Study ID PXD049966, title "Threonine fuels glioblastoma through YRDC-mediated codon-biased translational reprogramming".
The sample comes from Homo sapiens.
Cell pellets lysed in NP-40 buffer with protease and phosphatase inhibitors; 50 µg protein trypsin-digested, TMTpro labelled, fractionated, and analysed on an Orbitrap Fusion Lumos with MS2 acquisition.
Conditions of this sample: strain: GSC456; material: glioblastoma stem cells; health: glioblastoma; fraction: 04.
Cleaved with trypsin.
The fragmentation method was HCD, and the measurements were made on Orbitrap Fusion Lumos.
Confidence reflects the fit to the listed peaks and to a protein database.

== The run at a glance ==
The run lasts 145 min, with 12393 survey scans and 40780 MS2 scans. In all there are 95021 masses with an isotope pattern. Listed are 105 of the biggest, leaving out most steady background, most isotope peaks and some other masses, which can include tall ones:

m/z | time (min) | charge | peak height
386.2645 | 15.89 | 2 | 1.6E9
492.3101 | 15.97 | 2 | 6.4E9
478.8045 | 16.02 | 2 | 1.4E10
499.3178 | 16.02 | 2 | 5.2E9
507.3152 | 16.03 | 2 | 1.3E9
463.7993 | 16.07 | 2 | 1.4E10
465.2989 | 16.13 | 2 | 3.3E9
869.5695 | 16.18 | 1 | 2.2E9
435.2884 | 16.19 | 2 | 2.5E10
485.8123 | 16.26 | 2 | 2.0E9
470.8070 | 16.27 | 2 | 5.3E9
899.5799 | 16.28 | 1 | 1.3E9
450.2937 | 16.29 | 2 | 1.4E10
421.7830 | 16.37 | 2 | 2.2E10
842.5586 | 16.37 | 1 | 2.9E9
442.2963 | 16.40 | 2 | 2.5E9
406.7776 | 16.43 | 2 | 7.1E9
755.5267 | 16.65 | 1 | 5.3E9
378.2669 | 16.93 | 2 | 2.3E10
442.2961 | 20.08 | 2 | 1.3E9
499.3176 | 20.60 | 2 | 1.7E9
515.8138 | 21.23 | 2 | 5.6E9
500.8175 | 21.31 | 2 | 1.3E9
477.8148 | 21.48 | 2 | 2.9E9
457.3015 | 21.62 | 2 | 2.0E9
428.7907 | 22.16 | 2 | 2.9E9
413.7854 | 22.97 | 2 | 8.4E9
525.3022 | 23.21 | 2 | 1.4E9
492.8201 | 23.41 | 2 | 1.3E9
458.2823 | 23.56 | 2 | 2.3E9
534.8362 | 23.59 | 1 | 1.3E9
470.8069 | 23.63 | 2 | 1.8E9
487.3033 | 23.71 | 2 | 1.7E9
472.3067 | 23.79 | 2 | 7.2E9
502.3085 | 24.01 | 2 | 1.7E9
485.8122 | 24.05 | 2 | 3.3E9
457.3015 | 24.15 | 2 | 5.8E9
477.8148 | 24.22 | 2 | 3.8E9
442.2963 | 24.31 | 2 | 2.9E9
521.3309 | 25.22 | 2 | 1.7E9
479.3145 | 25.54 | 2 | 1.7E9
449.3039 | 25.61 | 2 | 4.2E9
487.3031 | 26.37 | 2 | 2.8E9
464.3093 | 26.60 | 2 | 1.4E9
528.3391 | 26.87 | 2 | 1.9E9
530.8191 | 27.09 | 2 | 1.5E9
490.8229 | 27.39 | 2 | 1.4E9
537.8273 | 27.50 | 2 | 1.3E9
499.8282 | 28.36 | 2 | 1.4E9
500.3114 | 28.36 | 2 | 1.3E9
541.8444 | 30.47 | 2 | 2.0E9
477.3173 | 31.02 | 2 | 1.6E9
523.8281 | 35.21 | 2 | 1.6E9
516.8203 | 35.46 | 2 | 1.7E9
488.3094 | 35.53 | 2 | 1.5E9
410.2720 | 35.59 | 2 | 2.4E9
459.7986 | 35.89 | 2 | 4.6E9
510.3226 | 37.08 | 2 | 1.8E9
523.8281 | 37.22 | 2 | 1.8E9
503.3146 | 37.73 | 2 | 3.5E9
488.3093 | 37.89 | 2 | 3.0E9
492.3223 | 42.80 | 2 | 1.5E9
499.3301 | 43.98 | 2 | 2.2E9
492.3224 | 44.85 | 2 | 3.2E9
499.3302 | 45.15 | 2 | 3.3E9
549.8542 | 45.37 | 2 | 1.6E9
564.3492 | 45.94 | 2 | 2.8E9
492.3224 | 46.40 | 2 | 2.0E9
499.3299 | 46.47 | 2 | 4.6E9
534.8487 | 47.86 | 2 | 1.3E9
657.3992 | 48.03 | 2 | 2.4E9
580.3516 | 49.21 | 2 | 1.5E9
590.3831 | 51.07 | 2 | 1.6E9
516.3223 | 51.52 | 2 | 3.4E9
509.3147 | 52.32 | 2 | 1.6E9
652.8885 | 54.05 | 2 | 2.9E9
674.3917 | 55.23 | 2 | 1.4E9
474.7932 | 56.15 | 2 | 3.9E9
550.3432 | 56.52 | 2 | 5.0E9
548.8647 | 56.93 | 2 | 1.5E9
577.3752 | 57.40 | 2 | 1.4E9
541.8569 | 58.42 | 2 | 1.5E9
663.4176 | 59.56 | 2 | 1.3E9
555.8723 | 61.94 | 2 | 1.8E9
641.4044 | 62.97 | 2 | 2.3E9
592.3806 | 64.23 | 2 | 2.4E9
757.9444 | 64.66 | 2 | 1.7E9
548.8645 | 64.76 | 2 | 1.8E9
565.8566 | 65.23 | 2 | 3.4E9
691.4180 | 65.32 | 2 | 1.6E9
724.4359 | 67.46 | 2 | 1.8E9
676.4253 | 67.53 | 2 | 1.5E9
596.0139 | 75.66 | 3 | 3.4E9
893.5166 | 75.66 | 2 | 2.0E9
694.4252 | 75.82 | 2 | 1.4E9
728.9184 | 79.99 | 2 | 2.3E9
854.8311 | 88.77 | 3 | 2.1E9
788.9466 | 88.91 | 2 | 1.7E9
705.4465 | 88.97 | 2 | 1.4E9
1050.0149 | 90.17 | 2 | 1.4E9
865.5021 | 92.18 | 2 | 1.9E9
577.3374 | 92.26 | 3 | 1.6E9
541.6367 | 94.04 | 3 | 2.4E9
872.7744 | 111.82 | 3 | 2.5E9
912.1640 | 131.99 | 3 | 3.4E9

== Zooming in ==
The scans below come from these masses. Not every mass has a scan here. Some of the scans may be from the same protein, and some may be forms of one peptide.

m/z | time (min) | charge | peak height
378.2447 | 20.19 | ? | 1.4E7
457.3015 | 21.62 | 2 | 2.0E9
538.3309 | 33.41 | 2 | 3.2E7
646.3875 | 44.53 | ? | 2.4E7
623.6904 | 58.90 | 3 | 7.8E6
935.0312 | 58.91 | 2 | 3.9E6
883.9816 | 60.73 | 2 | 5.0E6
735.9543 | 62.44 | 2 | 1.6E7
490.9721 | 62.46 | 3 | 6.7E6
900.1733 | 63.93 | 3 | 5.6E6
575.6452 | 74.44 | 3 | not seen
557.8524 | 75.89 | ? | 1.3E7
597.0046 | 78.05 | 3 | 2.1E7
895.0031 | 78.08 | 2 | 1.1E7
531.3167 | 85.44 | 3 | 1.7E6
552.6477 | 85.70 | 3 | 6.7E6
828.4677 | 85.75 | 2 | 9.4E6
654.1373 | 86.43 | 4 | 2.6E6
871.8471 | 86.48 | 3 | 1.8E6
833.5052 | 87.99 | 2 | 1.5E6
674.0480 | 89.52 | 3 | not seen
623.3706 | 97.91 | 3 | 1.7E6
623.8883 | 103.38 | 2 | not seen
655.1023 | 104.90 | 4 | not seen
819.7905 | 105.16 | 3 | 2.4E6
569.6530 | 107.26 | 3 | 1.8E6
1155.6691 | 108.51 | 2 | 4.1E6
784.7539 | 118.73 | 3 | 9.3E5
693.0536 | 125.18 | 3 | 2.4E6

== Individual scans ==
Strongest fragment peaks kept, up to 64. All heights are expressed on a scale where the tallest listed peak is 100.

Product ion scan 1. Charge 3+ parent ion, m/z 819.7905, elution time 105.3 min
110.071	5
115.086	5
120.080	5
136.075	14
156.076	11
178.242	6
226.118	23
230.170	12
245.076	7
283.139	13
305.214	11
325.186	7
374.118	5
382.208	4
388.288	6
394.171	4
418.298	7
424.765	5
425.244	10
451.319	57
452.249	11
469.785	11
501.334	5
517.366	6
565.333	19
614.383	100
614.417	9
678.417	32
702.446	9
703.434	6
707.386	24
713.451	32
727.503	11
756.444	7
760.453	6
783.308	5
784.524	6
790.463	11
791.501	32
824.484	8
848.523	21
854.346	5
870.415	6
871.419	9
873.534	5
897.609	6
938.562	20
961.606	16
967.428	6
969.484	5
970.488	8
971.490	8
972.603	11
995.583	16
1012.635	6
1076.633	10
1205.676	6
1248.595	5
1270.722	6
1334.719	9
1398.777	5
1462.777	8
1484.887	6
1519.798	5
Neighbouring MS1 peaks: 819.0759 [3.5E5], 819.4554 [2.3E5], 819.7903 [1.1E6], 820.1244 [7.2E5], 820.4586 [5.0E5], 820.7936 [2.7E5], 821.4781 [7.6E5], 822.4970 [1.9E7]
What each peak is: 451.32 y1 | 614.38 y2 | 713.45 y3 | 938.56 y5 | 469.79 y5++ | 995.58 y6 | 452.25 b1 | 565.33 b2 | 678.42 b3 | 791.50 b4 | 848.52 b5 | 961.61 b6 | 1076.63 b7 | 1205.68 b8 | 1334.72 b9 | 1462.78 b10 | 1519.80 b11 | 824.48 y4-NH3 | 501.33 b2-CH4SO | 614.42 b3-CH4SO | 727.50 b4-CH4SO | 784.52 b5-CH4SO | 897.61 b6-CH4SO | 1012.64 b7-CH4SO | 1270.72 b9-CH4SO | 1398.78 b10-CH4SO | 226.12 int PQ | 245.08 int DE | 283.14 int QGP | 325.19 int PQV | 374.12 int DEE | 382.21 int GPQV | 136.08 immonium Y | 305.21 whole tag
Candidates:
1) (tmtpro)-M(ox)ILIGIDEEQGPQVYK(tmtpro) - 99%
Source protein: Proteasome subunit alpha type-6 (PSMA6, P60900)

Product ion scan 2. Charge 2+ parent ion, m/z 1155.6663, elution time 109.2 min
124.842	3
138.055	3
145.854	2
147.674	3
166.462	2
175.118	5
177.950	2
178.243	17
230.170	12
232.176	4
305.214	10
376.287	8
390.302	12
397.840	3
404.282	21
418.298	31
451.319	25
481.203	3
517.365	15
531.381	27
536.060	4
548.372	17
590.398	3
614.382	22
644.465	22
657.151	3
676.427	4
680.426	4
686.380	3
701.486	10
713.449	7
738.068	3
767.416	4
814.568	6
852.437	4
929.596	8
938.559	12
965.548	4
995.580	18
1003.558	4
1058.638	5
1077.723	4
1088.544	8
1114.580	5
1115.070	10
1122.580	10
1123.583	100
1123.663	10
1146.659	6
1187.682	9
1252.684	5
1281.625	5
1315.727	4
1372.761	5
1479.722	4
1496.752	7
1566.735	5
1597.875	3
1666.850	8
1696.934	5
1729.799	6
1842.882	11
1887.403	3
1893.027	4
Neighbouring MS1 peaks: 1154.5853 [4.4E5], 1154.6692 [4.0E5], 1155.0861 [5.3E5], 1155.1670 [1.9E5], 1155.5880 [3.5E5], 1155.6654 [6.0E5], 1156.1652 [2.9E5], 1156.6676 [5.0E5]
Against scan 1, the neutral mass is about 147.03 Da lighter. The peaks in common include that scan's y1, y2, y3, y5 and y6. Moved by the same mass: that scan's b2 to 418.30 (b1 here), b3 to 531.38 (b2 here), b4 to 644.47 (b3 here), b5 to 701.49 (b4 here), b6 to 814.57 (b5 here).
What each peak is: 451.32 y1 | 614.38 y2 | 713.45 y3 | 938.56 y5 | 995.58 y6 | 1252.68 y8 | 1496.75 y10 | 1666.85 y12 | 1893.03 y14 | 418.30 b1 | 531.38 b2 | 644.47 b3 | 701.49 b4 | 814.57 b5 | 929.60 b6 | 1058.64 b7 | 1187.68 b8 | 1372.76 b10 | 1597.88 b12 | 1696.93 b13 | 1479.72 y10-NH3 | 390.30 a1 | 1146.66 parent-H2O++ | 305.21 whole tag
Candidates:
1) (tmtpro)-ILIGIDEEQGPQVYK(tmtpro) - 99%
Source protein: Proteasome subunit alpha type-6 (PSMA6, P60900)

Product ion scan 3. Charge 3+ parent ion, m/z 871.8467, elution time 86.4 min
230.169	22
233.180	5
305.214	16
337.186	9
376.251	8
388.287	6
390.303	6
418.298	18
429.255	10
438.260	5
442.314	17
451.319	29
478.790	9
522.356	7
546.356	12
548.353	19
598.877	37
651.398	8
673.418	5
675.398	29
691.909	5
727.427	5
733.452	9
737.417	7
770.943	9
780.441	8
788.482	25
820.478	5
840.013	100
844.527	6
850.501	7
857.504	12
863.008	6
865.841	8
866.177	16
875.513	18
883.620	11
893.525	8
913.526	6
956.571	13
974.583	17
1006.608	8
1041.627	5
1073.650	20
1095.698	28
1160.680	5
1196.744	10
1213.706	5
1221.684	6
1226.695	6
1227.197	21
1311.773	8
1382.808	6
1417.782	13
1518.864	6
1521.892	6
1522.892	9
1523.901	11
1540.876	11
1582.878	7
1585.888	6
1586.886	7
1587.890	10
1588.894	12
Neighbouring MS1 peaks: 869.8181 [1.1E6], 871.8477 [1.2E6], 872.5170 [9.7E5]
What each peak is: 451.32 y1 | 883.62 y2 | 442.31 y2++ | 1095.70 y4 | 548.35 y4++ | 1196.74 y5 | 598.88 y5++ | 1311.77 y6 | 1382.81 y7 | 691.91 y7++ | 727.43 y8++ | 1540.88 y9 | 770.94 y9++ | 820.48 y10++ | 913.53 y12++ | 418.30 b1 | 546.36 b2 | 675.40 b3 | 788.48 b4 | 875.51 b5 | 974.58 b6 | 1073.65 b7 | 1160.68 b8 | 1417.78 b11 | 857.50 b5-H2O | 956.57 b6-H2O | 1213.71 b9-H2O | 390.30 a1 | 865.84 parent-H2O+++ | 866.18 parent-NH3+++ | 305.21 whole tag
Candidates:
1) (tmtpro)-LQEISVVSAADTPDK(tmtpro)K(tmtpro) - 99%
Source protein: Arf-GAP with Rho-GAP domain, ANK repeat and PH domain-containing protein 3 (ARAP3, Q8WWN8)

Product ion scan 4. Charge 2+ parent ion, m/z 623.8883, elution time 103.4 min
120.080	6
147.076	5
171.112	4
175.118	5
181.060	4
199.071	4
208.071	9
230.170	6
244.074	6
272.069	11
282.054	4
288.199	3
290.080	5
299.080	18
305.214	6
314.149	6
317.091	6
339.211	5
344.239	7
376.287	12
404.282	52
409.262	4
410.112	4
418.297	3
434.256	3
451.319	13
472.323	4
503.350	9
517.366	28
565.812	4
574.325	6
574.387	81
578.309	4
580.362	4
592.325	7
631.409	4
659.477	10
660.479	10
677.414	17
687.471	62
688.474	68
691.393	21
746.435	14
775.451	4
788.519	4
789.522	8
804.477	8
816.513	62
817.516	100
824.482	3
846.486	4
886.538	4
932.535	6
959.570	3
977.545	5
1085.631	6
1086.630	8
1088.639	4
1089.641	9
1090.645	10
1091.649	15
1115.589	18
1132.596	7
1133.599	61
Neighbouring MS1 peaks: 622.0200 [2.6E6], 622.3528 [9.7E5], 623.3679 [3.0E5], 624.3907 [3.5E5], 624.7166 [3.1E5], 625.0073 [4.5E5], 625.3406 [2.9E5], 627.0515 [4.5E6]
What each peak is: 175.12 y1 | 288.20 y2 | 472.32 y4 | 434.26 b1 | 775.45 b4 | 846.49 b5 | 959.57 b6 | 305.21 whole tag
Candidates:
1) (tmtpro)-EVIEALLR - 75%
Source protein: Ras association domain-containing protein 1 (RASSF1, Q9NS23), if the peptide is right

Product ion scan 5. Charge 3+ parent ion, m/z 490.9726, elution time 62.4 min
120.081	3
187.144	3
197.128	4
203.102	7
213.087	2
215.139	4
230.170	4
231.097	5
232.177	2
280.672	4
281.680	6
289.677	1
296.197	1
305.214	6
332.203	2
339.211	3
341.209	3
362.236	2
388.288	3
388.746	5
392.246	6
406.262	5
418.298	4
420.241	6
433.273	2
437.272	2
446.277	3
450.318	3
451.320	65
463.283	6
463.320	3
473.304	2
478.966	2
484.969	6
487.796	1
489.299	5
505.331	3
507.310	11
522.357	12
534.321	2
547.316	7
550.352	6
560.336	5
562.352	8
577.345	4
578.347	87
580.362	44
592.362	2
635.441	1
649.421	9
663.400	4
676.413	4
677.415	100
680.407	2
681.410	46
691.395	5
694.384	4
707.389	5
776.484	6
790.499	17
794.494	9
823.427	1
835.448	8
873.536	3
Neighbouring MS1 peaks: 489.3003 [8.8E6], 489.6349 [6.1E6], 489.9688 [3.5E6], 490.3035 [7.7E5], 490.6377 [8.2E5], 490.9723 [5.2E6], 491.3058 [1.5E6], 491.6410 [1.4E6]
What each peak is: 451.32 y1 | 580.36 y2 | 681.41 y3 | 341.21 y3++ | 794.49 y4 | 406.26 b1 | 507.31 b2 | 578.35 b3 | 677.42 b4 | 790.50 b5 | 562.35 y2-H2O | 281.68 y2-H2O++ | 663.40 y3-H2O | 332.20 y3-H2O++ | 776.48 y4-H2O | 388.75 y4-H2O++ | 489.30 b2-H2O | 560.34 b3-H2O | 873.54 b6-H2O | 550.35 a3 | 649.42 a4 | 484.97 parent-H2O+++ | 187.14 int LT-CO | 197.13 int LT-H2O | 203.10 int TE-CO | 213.09 int TE-H2O | 215.14 int LT | 231.10 int TE | 305.21 whole tag
Candidates:
1) (tmtpro)-TTAVLTEK(tmtpro) - 99%
Source protein: Proteasome subunit beta type-7 (PSMB7, Q99436)

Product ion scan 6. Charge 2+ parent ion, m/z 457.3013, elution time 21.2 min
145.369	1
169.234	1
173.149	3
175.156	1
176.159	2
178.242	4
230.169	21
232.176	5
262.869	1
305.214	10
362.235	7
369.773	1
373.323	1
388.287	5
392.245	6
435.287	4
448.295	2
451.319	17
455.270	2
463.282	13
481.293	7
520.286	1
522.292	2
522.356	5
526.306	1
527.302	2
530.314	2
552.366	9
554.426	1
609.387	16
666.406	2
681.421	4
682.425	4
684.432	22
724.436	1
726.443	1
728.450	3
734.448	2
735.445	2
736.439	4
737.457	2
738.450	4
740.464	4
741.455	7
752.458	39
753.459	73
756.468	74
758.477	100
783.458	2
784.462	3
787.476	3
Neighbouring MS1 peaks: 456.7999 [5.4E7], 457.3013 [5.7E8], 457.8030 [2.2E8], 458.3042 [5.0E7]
What each peak is: no assignments
Candidates: unknown

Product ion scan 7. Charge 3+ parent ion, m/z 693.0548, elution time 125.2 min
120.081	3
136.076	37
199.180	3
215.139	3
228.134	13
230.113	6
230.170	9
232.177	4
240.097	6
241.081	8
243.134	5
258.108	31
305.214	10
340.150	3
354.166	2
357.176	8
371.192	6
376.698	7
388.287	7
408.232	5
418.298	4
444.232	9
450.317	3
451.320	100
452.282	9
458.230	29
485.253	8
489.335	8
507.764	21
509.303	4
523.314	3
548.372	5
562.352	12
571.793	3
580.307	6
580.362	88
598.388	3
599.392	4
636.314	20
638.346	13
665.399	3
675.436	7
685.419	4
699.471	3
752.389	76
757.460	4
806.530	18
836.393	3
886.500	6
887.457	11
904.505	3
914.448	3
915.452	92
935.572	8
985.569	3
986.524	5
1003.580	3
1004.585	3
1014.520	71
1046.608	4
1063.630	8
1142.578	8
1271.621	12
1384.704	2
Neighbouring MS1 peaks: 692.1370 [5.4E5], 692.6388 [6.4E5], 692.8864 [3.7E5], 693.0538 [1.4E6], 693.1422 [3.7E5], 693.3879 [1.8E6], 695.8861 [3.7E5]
What each peak is: 451.32 y1 | 580.36 y2 | 806.53 y4 | 935.57 y5 | 1063.63 y6 | 452.28 b1 | 509.30 b2 | 638.35 b3 | 752.39 b4 | 915.45 b5 | 1014.52 b6 | 1142.58 b7 | 1271.62 b8 | 1384.70 b9 | 562.35 y2-H2O | 675.44 y3-H2O | 1046.61 y6-NH3 | 523.31 y6-H2O++ | 887.46 a5 | 986.52 a6 | 215.14 int EL-CO | 228.13 int VQ | 230.11 int QE-CO | 240.10 int QE-H2O | 243.13 int EL | 258.11 int QE | 357.18 int VQE | 371.19 int QEL | 120.08 immonium F | 136.08 immonium Y | 305.21 whole tag
Candidates:
1) (tmtpro)-FGENYVQELLEK(tmtpro) - 99%
Source protein: Pyridoxal phosphate homeostasis protein (PLPBP, O94903)

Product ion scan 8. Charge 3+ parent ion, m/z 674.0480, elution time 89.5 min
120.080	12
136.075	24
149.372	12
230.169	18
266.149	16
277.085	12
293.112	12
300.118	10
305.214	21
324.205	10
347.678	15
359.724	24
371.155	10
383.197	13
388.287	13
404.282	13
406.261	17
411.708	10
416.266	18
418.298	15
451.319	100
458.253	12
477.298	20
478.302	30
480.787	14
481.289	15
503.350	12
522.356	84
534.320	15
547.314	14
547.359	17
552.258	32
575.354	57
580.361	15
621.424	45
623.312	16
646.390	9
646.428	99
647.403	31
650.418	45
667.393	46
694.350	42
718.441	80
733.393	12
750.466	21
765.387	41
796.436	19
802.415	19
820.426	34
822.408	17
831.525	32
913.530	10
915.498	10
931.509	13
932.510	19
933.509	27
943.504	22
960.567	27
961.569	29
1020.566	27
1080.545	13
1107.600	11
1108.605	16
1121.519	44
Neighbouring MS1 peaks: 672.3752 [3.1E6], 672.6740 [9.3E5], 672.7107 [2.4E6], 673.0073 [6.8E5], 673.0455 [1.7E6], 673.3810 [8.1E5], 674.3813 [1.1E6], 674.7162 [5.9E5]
What each peak is: 451.32 y1 | 522.36 y2 | 621.42 y3 | 750.47 y4 | 913.53 y5 | 406.26 b1 | 534.32 b2 | 647.40 b3 | 718.44 b4 | 831.53 b5 | 960.57 b6 | 1107.60 b7 | 136.08 immonium Y | 305.21 whole tag | 961.57 b6 iso1
Candidates:
1) (tmtpro)-TQLALEM(ox)YEVAK(tmtpro) - 99%
Source protein: RB1-inducible coiled-coil protein 1 (RB1CC1, Q8TDY2)
Likely co-fragmented peptide: (tmtpro)-QNWSIM(ox)FESEK(tmtpro) (3+), giving 547.31 b2 | 580.36 y2 | 667.39 y3 | 733.39 b3 | 796.44 y4 | 820.43 b4 | 933.51 b5 | 943.50 y5 | 1080.55 b6

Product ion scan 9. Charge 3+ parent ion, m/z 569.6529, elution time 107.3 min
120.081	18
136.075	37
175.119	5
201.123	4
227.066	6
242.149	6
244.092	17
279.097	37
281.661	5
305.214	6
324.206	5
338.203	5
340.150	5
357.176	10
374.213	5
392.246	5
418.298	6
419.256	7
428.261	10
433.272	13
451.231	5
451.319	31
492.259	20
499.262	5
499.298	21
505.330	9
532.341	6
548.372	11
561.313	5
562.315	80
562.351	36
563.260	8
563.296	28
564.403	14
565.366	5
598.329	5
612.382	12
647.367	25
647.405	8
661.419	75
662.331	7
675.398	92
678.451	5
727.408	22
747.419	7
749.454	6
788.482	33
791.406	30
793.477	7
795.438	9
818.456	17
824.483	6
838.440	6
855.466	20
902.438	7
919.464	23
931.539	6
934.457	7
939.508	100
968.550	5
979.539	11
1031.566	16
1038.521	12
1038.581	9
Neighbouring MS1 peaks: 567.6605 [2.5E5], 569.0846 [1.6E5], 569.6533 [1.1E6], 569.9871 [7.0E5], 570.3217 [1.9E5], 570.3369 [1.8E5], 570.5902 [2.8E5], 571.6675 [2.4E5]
What each peak is: 175.12 y1 | 492.26 y4 | 563.30 y5 | 791.41 y7 | 919.46 y8 | 433.27 b1 | 562.32 b2 | 675.40 b3 | 788.48 b4 | 1031.57 b6 | 902.44 y8-NH3 | 451.23 y8-H2O++ | 647.41 a3 | 357.18 int IQD | 305.21 whole tag
Candidates:
1) (tmtpro)-QEIIQDLASMVR - 80%
2) (tmtpro)-QEIIQDLAAM(ox)VR - 5%

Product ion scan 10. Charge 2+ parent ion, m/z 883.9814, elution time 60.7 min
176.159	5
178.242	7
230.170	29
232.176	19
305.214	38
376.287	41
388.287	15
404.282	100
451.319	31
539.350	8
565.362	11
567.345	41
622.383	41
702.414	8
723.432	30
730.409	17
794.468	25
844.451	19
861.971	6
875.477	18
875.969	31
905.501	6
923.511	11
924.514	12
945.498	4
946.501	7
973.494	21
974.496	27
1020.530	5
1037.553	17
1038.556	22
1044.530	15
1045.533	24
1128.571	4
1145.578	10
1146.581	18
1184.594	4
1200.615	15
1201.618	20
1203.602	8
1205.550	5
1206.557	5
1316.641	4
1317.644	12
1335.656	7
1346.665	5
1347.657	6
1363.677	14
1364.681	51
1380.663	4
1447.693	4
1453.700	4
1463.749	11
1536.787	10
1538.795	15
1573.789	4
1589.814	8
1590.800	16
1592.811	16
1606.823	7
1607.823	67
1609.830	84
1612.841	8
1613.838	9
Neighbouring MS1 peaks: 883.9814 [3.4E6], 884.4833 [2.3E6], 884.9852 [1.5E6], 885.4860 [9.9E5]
What each peak is: no assignments
Candidates: no peptide assigned

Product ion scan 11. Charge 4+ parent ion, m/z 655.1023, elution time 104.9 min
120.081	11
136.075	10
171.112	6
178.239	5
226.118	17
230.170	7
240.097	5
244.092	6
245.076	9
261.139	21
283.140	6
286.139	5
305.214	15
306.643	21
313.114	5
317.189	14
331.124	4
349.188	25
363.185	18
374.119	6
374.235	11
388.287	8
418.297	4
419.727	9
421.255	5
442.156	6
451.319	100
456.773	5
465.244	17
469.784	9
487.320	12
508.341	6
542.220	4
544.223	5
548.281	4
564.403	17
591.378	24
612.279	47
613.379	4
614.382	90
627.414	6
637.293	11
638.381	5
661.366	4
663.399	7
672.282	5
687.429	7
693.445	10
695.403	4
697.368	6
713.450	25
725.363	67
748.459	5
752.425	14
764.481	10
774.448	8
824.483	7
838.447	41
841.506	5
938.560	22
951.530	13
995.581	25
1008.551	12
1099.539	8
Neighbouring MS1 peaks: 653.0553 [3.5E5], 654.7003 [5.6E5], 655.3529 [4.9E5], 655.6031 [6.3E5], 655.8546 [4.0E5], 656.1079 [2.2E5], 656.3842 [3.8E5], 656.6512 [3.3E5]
Relative to scan 1, this peptide measures about 160.03 Da heavier. Recurring here: that scan's y1, y2, y3, y5, y5++ and y6. Shifted by that mass: scan 1's b1 to 612.28 (b2 here), b2 to 725.36 (b3 here), b3 to 838.45 (b4 here), b4 to 951.53 (b5 here), b5 to 1008.55 (b6 here).
What each peak is: 451.32 y1 | 614.38 y2 | 713.45 y3 | 841.51 y4 | 421.26 y4++ | 938.56 y5 | 469.78 y5++ | 995.58 y6 | 465.24 b1 | 612.28 b2 | 725.36 b3 | 838.45 b4 | 951.53 b5 | 1008.55 b6 | 824.48 y4-NH3 | 548.28 b2-CH4SO | 661.37 b3-CH4SO | 774.45 b4-CH4SO | 697.37 a3 | 171.11 int IG | 226.12 int PQ | 245.08 int DE | 283.14 int QGP | 286.14 int GID | 374.12 int DEE | 136.08 immonium Y | 305.21 whole tag
Candidates:
1) (tmtpro)-C(cam)M(ox)ILIGIDEEQGPQVYK(tmtpro) - 99%
Source protein: Proteasome subunit alpha type-6 (PSMA6, P60900)

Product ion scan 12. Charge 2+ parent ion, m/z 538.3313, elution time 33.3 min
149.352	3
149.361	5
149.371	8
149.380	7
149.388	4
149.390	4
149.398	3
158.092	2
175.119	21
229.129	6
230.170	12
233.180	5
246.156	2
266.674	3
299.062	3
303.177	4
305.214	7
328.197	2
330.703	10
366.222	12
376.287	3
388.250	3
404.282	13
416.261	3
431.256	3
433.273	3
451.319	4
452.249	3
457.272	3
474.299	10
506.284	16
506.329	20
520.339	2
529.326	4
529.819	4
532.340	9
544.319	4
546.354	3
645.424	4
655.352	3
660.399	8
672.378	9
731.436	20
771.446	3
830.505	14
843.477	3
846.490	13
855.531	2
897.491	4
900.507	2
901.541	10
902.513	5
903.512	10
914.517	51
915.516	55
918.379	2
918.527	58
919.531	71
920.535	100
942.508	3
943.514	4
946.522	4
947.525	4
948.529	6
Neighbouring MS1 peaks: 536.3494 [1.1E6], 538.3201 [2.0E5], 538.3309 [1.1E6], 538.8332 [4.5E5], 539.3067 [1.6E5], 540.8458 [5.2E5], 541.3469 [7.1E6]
What each peak is: 175.12 y1 | 246.16 y2 | 416.26 y4 | 544.32 y5 | 672.38 y6 | 404.28 b1 | 532.34 b2 | 660.40 b3 | 731.44 b4 | 830.51 b5 | 901.54 b6 | 158.09 y1-NH3 | 229.13 y2-NH3 | 328.20 y3-NH3 | 655.35 y6-NH3 | 376.29 a1 | 529.33 parent-H2O++ | 529.82 parent-NH3++ | 305.21 whole tag
Candidates:
1) (tmtpro)-VQQAVAR - 99%
Source protein: Pyridoxal phosphate homeostasis protein (PLPBP, O94903)

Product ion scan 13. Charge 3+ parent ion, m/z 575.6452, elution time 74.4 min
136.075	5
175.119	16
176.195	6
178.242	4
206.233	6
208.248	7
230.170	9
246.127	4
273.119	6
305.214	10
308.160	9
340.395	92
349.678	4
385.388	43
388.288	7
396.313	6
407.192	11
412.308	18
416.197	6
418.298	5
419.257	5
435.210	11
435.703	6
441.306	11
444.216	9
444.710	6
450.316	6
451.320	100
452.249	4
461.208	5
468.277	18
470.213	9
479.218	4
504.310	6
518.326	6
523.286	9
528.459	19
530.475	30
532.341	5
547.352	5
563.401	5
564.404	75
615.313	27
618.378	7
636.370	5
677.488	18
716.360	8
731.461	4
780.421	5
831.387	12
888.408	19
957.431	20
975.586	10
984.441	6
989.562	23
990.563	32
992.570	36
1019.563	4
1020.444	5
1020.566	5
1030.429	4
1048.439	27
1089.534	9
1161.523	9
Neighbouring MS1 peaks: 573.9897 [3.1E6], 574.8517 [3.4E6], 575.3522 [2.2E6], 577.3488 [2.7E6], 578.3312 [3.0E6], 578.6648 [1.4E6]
What each peak is: 451.32 y1 | 564.40 y2 | 677.49 y3 | 468.28 b1 | 615.31 b2 | 716.36 b3 | 831.39 b4 | 888.41 b5 | 1048.44 b6 | 1161.52 b7 | 984.44 b6-CH4SO | 1030.43 b6-H2O | 1020.44 a6 | 136.08 immonium Y | 305.21 whole tag
Candidates:
1) (tmtpro)-YM(ox)TDGC(cam)LLK(tmtpro) - 99%
Source protein: Probable ATP-dependent RNA helicase DHX40 (DHX40, Q8IX18)

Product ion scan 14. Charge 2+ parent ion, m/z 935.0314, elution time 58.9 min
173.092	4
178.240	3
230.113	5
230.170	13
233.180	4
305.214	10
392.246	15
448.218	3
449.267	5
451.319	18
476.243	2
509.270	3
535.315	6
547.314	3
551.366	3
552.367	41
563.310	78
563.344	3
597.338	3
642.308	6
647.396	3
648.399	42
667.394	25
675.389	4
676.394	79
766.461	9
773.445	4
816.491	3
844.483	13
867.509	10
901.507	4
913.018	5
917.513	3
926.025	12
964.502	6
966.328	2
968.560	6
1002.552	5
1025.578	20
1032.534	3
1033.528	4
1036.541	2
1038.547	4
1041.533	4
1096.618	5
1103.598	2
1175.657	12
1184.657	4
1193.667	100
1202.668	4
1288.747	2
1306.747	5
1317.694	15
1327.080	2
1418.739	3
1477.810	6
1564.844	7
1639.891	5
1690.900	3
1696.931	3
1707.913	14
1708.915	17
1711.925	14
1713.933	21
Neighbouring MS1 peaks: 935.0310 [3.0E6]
What each peak is: 451.32 y1 | 552.37 y2 | 667.39 y3 | 766.46 y4 | 867.51 y5 | 968.56 y6 | 1025.58 y7 | 1096.62 y8 | 1193.67 y9 | 597.34 y9++ | 1306.75 y10 | 1477.81 y12 | 392.25 b1 | 449.27 b2 | 563.31 b3 | 676.39 b4 | 773.45 b5 | 844.48 b6 | 901.51 b7 | 1002.55 b8 | 1103.60 b9 | 1202.67 b10 | 1317.69 b11 | 1418.74 b12 | 1175.66 y9-H2O | 1288.75 y10-H2O | 1184.66 b10-H2O | 535.32 a3 | 648.40 a4 | 816.49 a6 | 926.03 parent-H2O++ | 230.11 int AGT | 305.21 whole tag
Candidates:
1) (tmtpro)-SGNIPAGTTVDTK(tmtpro) - 99%
Source protein: Protein argonaute-2 (AGO2, Q9UKV8)

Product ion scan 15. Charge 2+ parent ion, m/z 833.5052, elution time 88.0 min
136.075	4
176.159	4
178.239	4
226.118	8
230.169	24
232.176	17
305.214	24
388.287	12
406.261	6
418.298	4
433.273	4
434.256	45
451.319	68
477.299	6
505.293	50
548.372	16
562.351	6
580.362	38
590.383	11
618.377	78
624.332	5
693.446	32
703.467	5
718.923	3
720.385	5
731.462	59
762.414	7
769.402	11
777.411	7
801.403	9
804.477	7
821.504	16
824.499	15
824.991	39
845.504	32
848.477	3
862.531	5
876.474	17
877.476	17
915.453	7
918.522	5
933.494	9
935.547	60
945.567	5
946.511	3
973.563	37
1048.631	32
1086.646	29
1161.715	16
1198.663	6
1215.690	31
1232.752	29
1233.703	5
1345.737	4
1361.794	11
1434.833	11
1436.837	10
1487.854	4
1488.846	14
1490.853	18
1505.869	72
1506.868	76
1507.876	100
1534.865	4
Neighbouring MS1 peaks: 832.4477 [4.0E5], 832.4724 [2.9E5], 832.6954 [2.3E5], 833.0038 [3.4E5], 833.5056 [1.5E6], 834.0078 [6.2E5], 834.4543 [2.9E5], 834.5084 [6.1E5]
What each peak is: 451.32 y1 | 580.36 y2 | 693.45 y3 | 821.50 y4 | 935.55 y5 | 1048.63 y6 | 1161.72 y7 | 1232.75 y8 | 434.26 b1 | 505.29 b2 | 618.38 b3 | 731.46 b4 | 845.50 b5 | 973.56 b6 | 1086.65 b7 | 1215.69 b8 | 562.35 y2-H2O | 804.48 y4-NH3 | 918.52 y5-NH3 | 1198.66 b8-NH3 | 406.26 a1 | 477.30 a2 | 590.38 a3 | 703.47 a4 | 945.57 a6 | 824.50 parent-H2O++ | 824.99 parent-NH3++ | 305.21 whole tag
Candidates:
1) (tmtpro)-EAIINQLEK(tmtpro) - 70%

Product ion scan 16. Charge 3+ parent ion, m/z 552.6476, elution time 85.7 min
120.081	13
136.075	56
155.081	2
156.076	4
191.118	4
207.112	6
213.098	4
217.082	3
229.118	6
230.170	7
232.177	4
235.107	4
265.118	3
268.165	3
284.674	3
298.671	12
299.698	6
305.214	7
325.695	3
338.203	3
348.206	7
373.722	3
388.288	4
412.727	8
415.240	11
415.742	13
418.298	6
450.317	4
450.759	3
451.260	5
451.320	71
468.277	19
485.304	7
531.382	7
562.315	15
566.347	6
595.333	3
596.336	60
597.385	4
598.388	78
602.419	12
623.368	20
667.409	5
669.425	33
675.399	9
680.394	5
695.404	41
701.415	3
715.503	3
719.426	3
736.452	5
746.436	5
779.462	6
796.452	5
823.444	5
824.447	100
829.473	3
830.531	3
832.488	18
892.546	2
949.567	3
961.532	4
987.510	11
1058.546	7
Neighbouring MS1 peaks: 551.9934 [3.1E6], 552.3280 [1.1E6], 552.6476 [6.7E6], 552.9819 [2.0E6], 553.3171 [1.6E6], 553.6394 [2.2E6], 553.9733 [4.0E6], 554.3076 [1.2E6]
What each peak is: 451.32 y1 | 598.39 y2 | 299.70 y2++ | 669.43 y3 | 832.49 y4 | 961.53 y5 | 468.28 b1 | 596.34 b2 | 695.40 b3 | 824.45 b4 | 987.51 b5 | 1058.55 b6 | 667.41 a3 | 796.45 a4 | 207.11 int YA-CO | 229.12 int VE | 235.11 int YA | 120.08 immonium F | 136.08 immonium Y | 305.21 whole tag
Candidates:
1) (tmtpro)-YQVEYAFK(tmtpro) - 99%
Source protein: Proteasome subunit alpha type-6 (PSMA6, P60900)

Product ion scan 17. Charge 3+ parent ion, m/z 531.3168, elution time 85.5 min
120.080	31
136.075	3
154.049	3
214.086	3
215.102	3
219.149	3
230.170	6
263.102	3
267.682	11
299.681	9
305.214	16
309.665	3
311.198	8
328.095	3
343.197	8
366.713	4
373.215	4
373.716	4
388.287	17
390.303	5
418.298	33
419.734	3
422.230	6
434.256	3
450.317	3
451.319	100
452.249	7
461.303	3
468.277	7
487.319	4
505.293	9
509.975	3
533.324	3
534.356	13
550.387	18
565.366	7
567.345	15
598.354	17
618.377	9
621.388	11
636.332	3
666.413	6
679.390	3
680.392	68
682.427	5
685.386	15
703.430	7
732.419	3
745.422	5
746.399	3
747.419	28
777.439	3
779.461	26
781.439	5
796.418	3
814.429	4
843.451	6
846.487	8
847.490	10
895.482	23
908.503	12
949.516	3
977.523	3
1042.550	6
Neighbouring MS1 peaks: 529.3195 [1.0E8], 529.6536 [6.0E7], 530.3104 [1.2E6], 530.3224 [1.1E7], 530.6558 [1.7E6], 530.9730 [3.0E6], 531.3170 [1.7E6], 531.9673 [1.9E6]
What each peak is: 451.32 y1 | 550.39 y2 | 468.28 b1 | 567.35 b2 | 666.41 b3 | 781.44 b4 | 895.48 b6 | 1042.55 b7 | 120.08 immonium F | 136.08 immonium Y | 305.21 whole tag
Candidates:
1) (tmtpro)-YVVDGGFVK(tmtpro) - 99%
Source protein: Probable ATP-dependent RNA helicase DHX40 (DHX40, Q8IX18)

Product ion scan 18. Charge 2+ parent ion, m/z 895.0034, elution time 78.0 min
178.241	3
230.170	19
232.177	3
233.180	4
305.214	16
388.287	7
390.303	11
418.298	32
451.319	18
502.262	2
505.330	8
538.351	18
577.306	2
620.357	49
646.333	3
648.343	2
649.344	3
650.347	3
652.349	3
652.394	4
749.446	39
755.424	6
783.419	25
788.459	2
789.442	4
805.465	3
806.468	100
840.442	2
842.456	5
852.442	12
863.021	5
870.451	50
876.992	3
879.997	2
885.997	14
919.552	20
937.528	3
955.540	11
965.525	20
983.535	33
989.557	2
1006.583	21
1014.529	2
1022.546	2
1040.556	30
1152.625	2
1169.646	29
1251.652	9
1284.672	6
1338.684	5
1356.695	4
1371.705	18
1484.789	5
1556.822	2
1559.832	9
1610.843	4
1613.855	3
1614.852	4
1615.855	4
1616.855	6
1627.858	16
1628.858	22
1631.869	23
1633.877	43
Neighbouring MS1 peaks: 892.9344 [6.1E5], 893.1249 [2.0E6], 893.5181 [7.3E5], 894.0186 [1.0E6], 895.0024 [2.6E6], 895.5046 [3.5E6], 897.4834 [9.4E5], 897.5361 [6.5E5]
What each peak is: 451.32 y1 | 538.35 y2 | 652.39 y3 | 749.45 y4 | 806.47 y5 | 919.55 y6 | 1006.58 y7 | 1169.65 y8 | 1284.67 y9 | 1371.71 y10 | 418.30 b1 | 505.33 b2 | 620.36 b3 | 783.42 b4 | 870.45 b5 | 983.54 b6 | 1040.56 b7 | 1251.65 b9 | 1338.68 b10 | 788.46 y5-H2O | 789.44 y5-NH3 | 989.56 y7-NH3 | 1152.63 y8-NH3 | 852.44 b5-H2O | 965.53 b6-H2O | 1022.55 b7-H2O | 390.30 a1 | 755.42 a4 | 842.46 a5 | 955.54 a6 | 886.00 parent-H2O++ | 305.21 whole tag
Candidates:
1) (tmtpro)-LSDYSIGPNSK(tmtpro) - 99%
Source protein: Ubiquitin-like protein 4A (UBL4A, P11441)

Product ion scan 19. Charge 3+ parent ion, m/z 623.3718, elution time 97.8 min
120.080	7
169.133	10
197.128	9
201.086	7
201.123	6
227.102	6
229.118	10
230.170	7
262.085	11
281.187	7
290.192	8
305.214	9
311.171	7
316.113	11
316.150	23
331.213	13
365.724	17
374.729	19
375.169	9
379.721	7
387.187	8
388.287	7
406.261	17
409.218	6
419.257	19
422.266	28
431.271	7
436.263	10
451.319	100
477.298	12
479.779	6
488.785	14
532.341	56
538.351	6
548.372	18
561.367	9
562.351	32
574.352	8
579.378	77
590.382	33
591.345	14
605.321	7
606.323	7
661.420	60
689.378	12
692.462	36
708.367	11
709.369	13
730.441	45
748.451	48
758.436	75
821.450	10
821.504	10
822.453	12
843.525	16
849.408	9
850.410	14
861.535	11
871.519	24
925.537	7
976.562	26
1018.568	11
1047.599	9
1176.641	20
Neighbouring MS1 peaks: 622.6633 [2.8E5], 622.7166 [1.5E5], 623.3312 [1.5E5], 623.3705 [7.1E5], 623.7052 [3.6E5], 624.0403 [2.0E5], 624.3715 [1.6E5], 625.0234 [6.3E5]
What each peak is: 451.32 y1 | 579.38 y2 | 290.19 y2++ | 692.46 y3 | 821.50 y4 | 976.56 b5 | 1047.60 b6 | 1176.64 b7 | 561.37 y2-H2O | 562.35 y2-NH3 | 305.21 whole tag
Candidates:
1) (tmtpro)-QMIWLAELQK(tmtpro) - 65%
Source protein: Fanconi-associated nuclease 1 (FAN1, Q9Y2M0), if the peptide is right
Likely co-fragmented peptide: (tmtpro)-TPADC(cam)PVIAIDSFR (3+), giving 409.22 y3 | 574.35 b3 | 689.38 b4 | 708.37 y6 | 821.45 y7 | 849.41 b5

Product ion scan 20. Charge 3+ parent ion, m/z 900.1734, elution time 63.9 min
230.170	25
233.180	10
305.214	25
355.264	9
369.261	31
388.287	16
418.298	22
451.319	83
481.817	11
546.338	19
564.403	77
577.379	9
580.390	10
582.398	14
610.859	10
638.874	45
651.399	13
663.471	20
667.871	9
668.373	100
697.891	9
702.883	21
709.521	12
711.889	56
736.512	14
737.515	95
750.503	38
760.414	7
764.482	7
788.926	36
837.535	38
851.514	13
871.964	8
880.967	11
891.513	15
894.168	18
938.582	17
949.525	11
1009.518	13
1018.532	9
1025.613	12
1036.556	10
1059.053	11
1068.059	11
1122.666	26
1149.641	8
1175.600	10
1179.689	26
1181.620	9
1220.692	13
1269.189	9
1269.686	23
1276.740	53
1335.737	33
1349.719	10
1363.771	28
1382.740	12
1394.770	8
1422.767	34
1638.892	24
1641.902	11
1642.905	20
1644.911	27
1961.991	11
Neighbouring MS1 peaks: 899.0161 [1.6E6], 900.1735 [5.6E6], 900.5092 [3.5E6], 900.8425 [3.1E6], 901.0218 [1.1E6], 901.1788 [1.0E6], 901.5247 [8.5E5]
What each peak is: 451.32 y1 | 564.40 y2 | 663.47 y3 | 750.50 y4 | 837.54 y5 | 938.58 y6 | 1025.61 y7 | 1122.67 y8 | 1179.69 y9 | 1276.74 y10 | 638.87 y10++ | 1363.77 y11 | 1961.99 y16 | 737.52 b1 | 369.26 b1++ | 481.82 b3++ | 546.34 b4++ | 610.86 b5++ | 1335.74 b6 | 668.37 b6++ | 1422.77 b7 | 711.89 b7++ | 760.41 b8++ | 788.93 b9++ | 880.97 b11++ | 1018.53 b14++ | 1068.06 b15++ | 702.88 b7-H2O++ | 871.96 b11-H2O++ | 1009.52 b14-H2O++ | 1059.05 b15-H2O++ | 709.52 a1 | 1394.77 a7 | 894.17 parent-H2O+++ | 305.21 whole tag
Candidates:
1) (tmtpro)-K(tmtpro)PQEEDSPGPSTSSVLK(tmtpro) - 99%
Source protein: Selenoprotein S (SELENOS, Q9BQE4)

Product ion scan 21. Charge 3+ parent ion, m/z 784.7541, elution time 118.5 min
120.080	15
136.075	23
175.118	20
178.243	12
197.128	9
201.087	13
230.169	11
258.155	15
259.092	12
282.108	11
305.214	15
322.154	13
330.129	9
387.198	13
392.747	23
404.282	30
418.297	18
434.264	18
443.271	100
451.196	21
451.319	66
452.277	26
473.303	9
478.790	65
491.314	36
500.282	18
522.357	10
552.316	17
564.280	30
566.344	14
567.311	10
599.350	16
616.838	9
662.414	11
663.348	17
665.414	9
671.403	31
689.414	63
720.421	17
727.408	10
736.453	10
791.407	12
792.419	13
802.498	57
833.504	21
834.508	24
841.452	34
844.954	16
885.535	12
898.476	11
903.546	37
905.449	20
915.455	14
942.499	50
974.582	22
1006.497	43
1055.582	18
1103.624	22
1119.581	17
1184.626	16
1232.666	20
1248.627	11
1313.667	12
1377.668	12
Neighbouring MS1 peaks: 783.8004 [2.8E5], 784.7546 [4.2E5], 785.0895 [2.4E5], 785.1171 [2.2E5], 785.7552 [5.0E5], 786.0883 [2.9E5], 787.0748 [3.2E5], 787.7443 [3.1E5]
What each peak is: 175.12 y1 | 322.15 y2 | 451.20 y3 | 564.28 y4 | 663.35 y5 | 791.41 y6 | 905.45 y7 | 1006.50 y8 | 1119.58 y9 | 1248.63 y10 | 1377.67 y11 | 404.28 b1 | 491.31 b2 | 689.41 b4 | 802.50 b5 | 903.55 b6 | 974.58 b7 | 1103.62 b8 | 1232.67 b9 | 258.16 y2-CH4SO | 500.28 y4-CH4SO | 599.35 y5-CH4SO | 727.41 y6-CH4SO | 387.20 y6-H2O++ | 841.45 y7-CH4SO | 942.50 y8-CH4SO | 1055.58 y9-CH4SO | 1184.63 y10-CH4SO | 1313.67 y11-CH4SO | 473.30 b2-H2O | 671.40 b4-H2O | 885.54 b6-H2O | 201.09 int AE | 259.09 int EE | 330.13 int AEE | 305.21 whole tag
Candidates:
1) (tmtpro)-VSPTLTAEELTNQVLEM(ox)R picked at isotope +1 - 99%
Source protein: Arf-GAP with Rho-GAP domain, ANK repeat and PH domain-containing protein 3 (ARAP3, Q8WWN8)

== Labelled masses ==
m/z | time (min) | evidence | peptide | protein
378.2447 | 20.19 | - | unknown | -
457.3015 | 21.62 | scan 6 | unknown | -
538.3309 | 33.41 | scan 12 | (tmtpro)-VQQAVAR | PLPBP
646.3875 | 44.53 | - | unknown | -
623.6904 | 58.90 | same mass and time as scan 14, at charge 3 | (tmtpro)-SGNIPAGTTVDTK(tmtpro) | AGO2
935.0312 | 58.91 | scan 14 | (tmtpro)-SGNIPAGTTVDTK(tmtpro) | AGO2
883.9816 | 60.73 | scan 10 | unknown | -
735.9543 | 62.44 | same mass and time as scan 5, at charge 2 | (tmtpro)-TTAVLTEK(tmtpro) | PSMB7
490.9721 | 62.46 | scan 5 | (tmtpro)-TTAVLTEK(tmtpro) | PSMB7
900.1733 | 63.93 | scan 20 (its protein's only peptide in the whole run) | (tmtpro)-K(tmtpro)PQEEDSPGPSTSSVLK(tmtpro) | SELENOS (rests on one peptide)
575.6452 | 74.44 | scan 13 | (tmtpro)-YM(ox)TDGC(cam)LLK(tmtpro) | DHX40
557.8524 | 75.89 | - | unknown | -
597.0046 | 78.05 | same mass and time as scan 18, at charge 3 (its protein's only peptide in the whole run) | (tmtpro)-LSDYSIGPNSK(tmtpro) | UBL4A (rests on one peptide)
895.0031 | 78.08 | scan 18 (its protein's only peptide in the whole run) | (tmtpro)-LSDYSIGPNSK(tmtpro) | UBL4A (rests on one peptide)
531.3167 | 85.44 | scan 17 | (tmtpro)-YVVDGGFVK(tmtpro) | DHX40
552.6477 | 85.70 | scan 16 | (tmtpro)-YQVEYAFK(tmtpro) | PSMA6
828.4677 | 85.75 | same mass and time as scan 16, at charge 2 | (tmtpro)-YQVEYAFK(tmtpro) | PSMA6
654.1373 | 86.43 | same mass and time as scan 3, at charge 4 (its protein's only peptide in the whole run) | (tmtpro)-LQEISVVSAADTPDK(tmtpro)K(tmtpro) | ARAP3 (rests on one peptide)
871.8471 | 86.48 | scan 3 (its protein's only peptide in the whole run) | (tmtpro)-LQEISVVSAADTPDK(tmtpro)K(tmtpro) | ARAP3 (rests on one peptide)
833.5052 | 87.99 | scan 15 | (tmtpro)-EAIINQLEK(tmtpro) (uncertain) | -
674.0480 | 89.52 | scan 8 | (tmtpro)-TQLALEM(ox)YEVAK(tmtpro) | RB1CC1
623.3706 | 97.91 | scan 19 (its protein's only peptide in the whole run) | (tmtpro)-QMIWLAELQK(tmtpro) (uncertain) | FAN1, if the peptide is right (rests on one peptide)
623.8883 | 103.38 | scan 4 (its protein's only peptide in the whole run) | (tmtpro)-EVIEALLR (uncertain) | RASSF1, if the peptide is right (rests on one peptide)
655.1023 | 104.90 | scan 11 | (tmtpro)-C(cam)M(ox)ILIGIDEEQGPQVYK(tmtpro) | PSMA6
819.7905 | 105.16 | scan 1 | (tmtpro)-M(ox)ILIGIDEEQGPQVYK(tmtpro) | PSMA6
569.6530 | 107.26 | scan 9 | (tmtpro)-QEIIQDLASMVR (uncertain) | -
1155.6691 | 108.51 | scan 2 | (tmtpro)-ILIGIDEEQGPQVYK(tmtpro) | PSMA6
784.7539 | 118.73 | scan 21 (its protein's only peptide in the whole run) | (tmtpro)-VSPTLTAEELTNQVLEM(ox)R picked at isotope +1 | ARAP3 (rests on one peptide)
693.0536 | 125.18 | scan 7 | (tmtpro)-FGENYVQELLEK(tmtpro) | PLPBP

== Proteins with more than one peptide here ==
- Scans 1, 2, 11 and 16: 4 peptides of Proteasome subunit alpha type-6 (PSMA6, P60900). These scans cover residues 23-30 and 137-153 of its 246 residues.
- Scans 3 and 21: 2 peptides of Arf-GAP with Rho-GAP domain, ANK repeat and PH domain-containing protein 3 (ARAP3, Q8WWN8). These scans cover residues 854-869 and 1138-1155 of its 1544 residues.
- Scans 7 and 12: 2 peptides of Pyridoxal phosphate homeostasis protein (PLPBP, O94903). These scans cover residues 24-30 and 65-76 of its 275 residues.
- Scans 13 and 17: 2 peptides of Probable ATP-dependent RNA helicase DHX40 (DHX40, Q8IX18). These scans cover residues 148-156 and 359-367 of its 779 residues.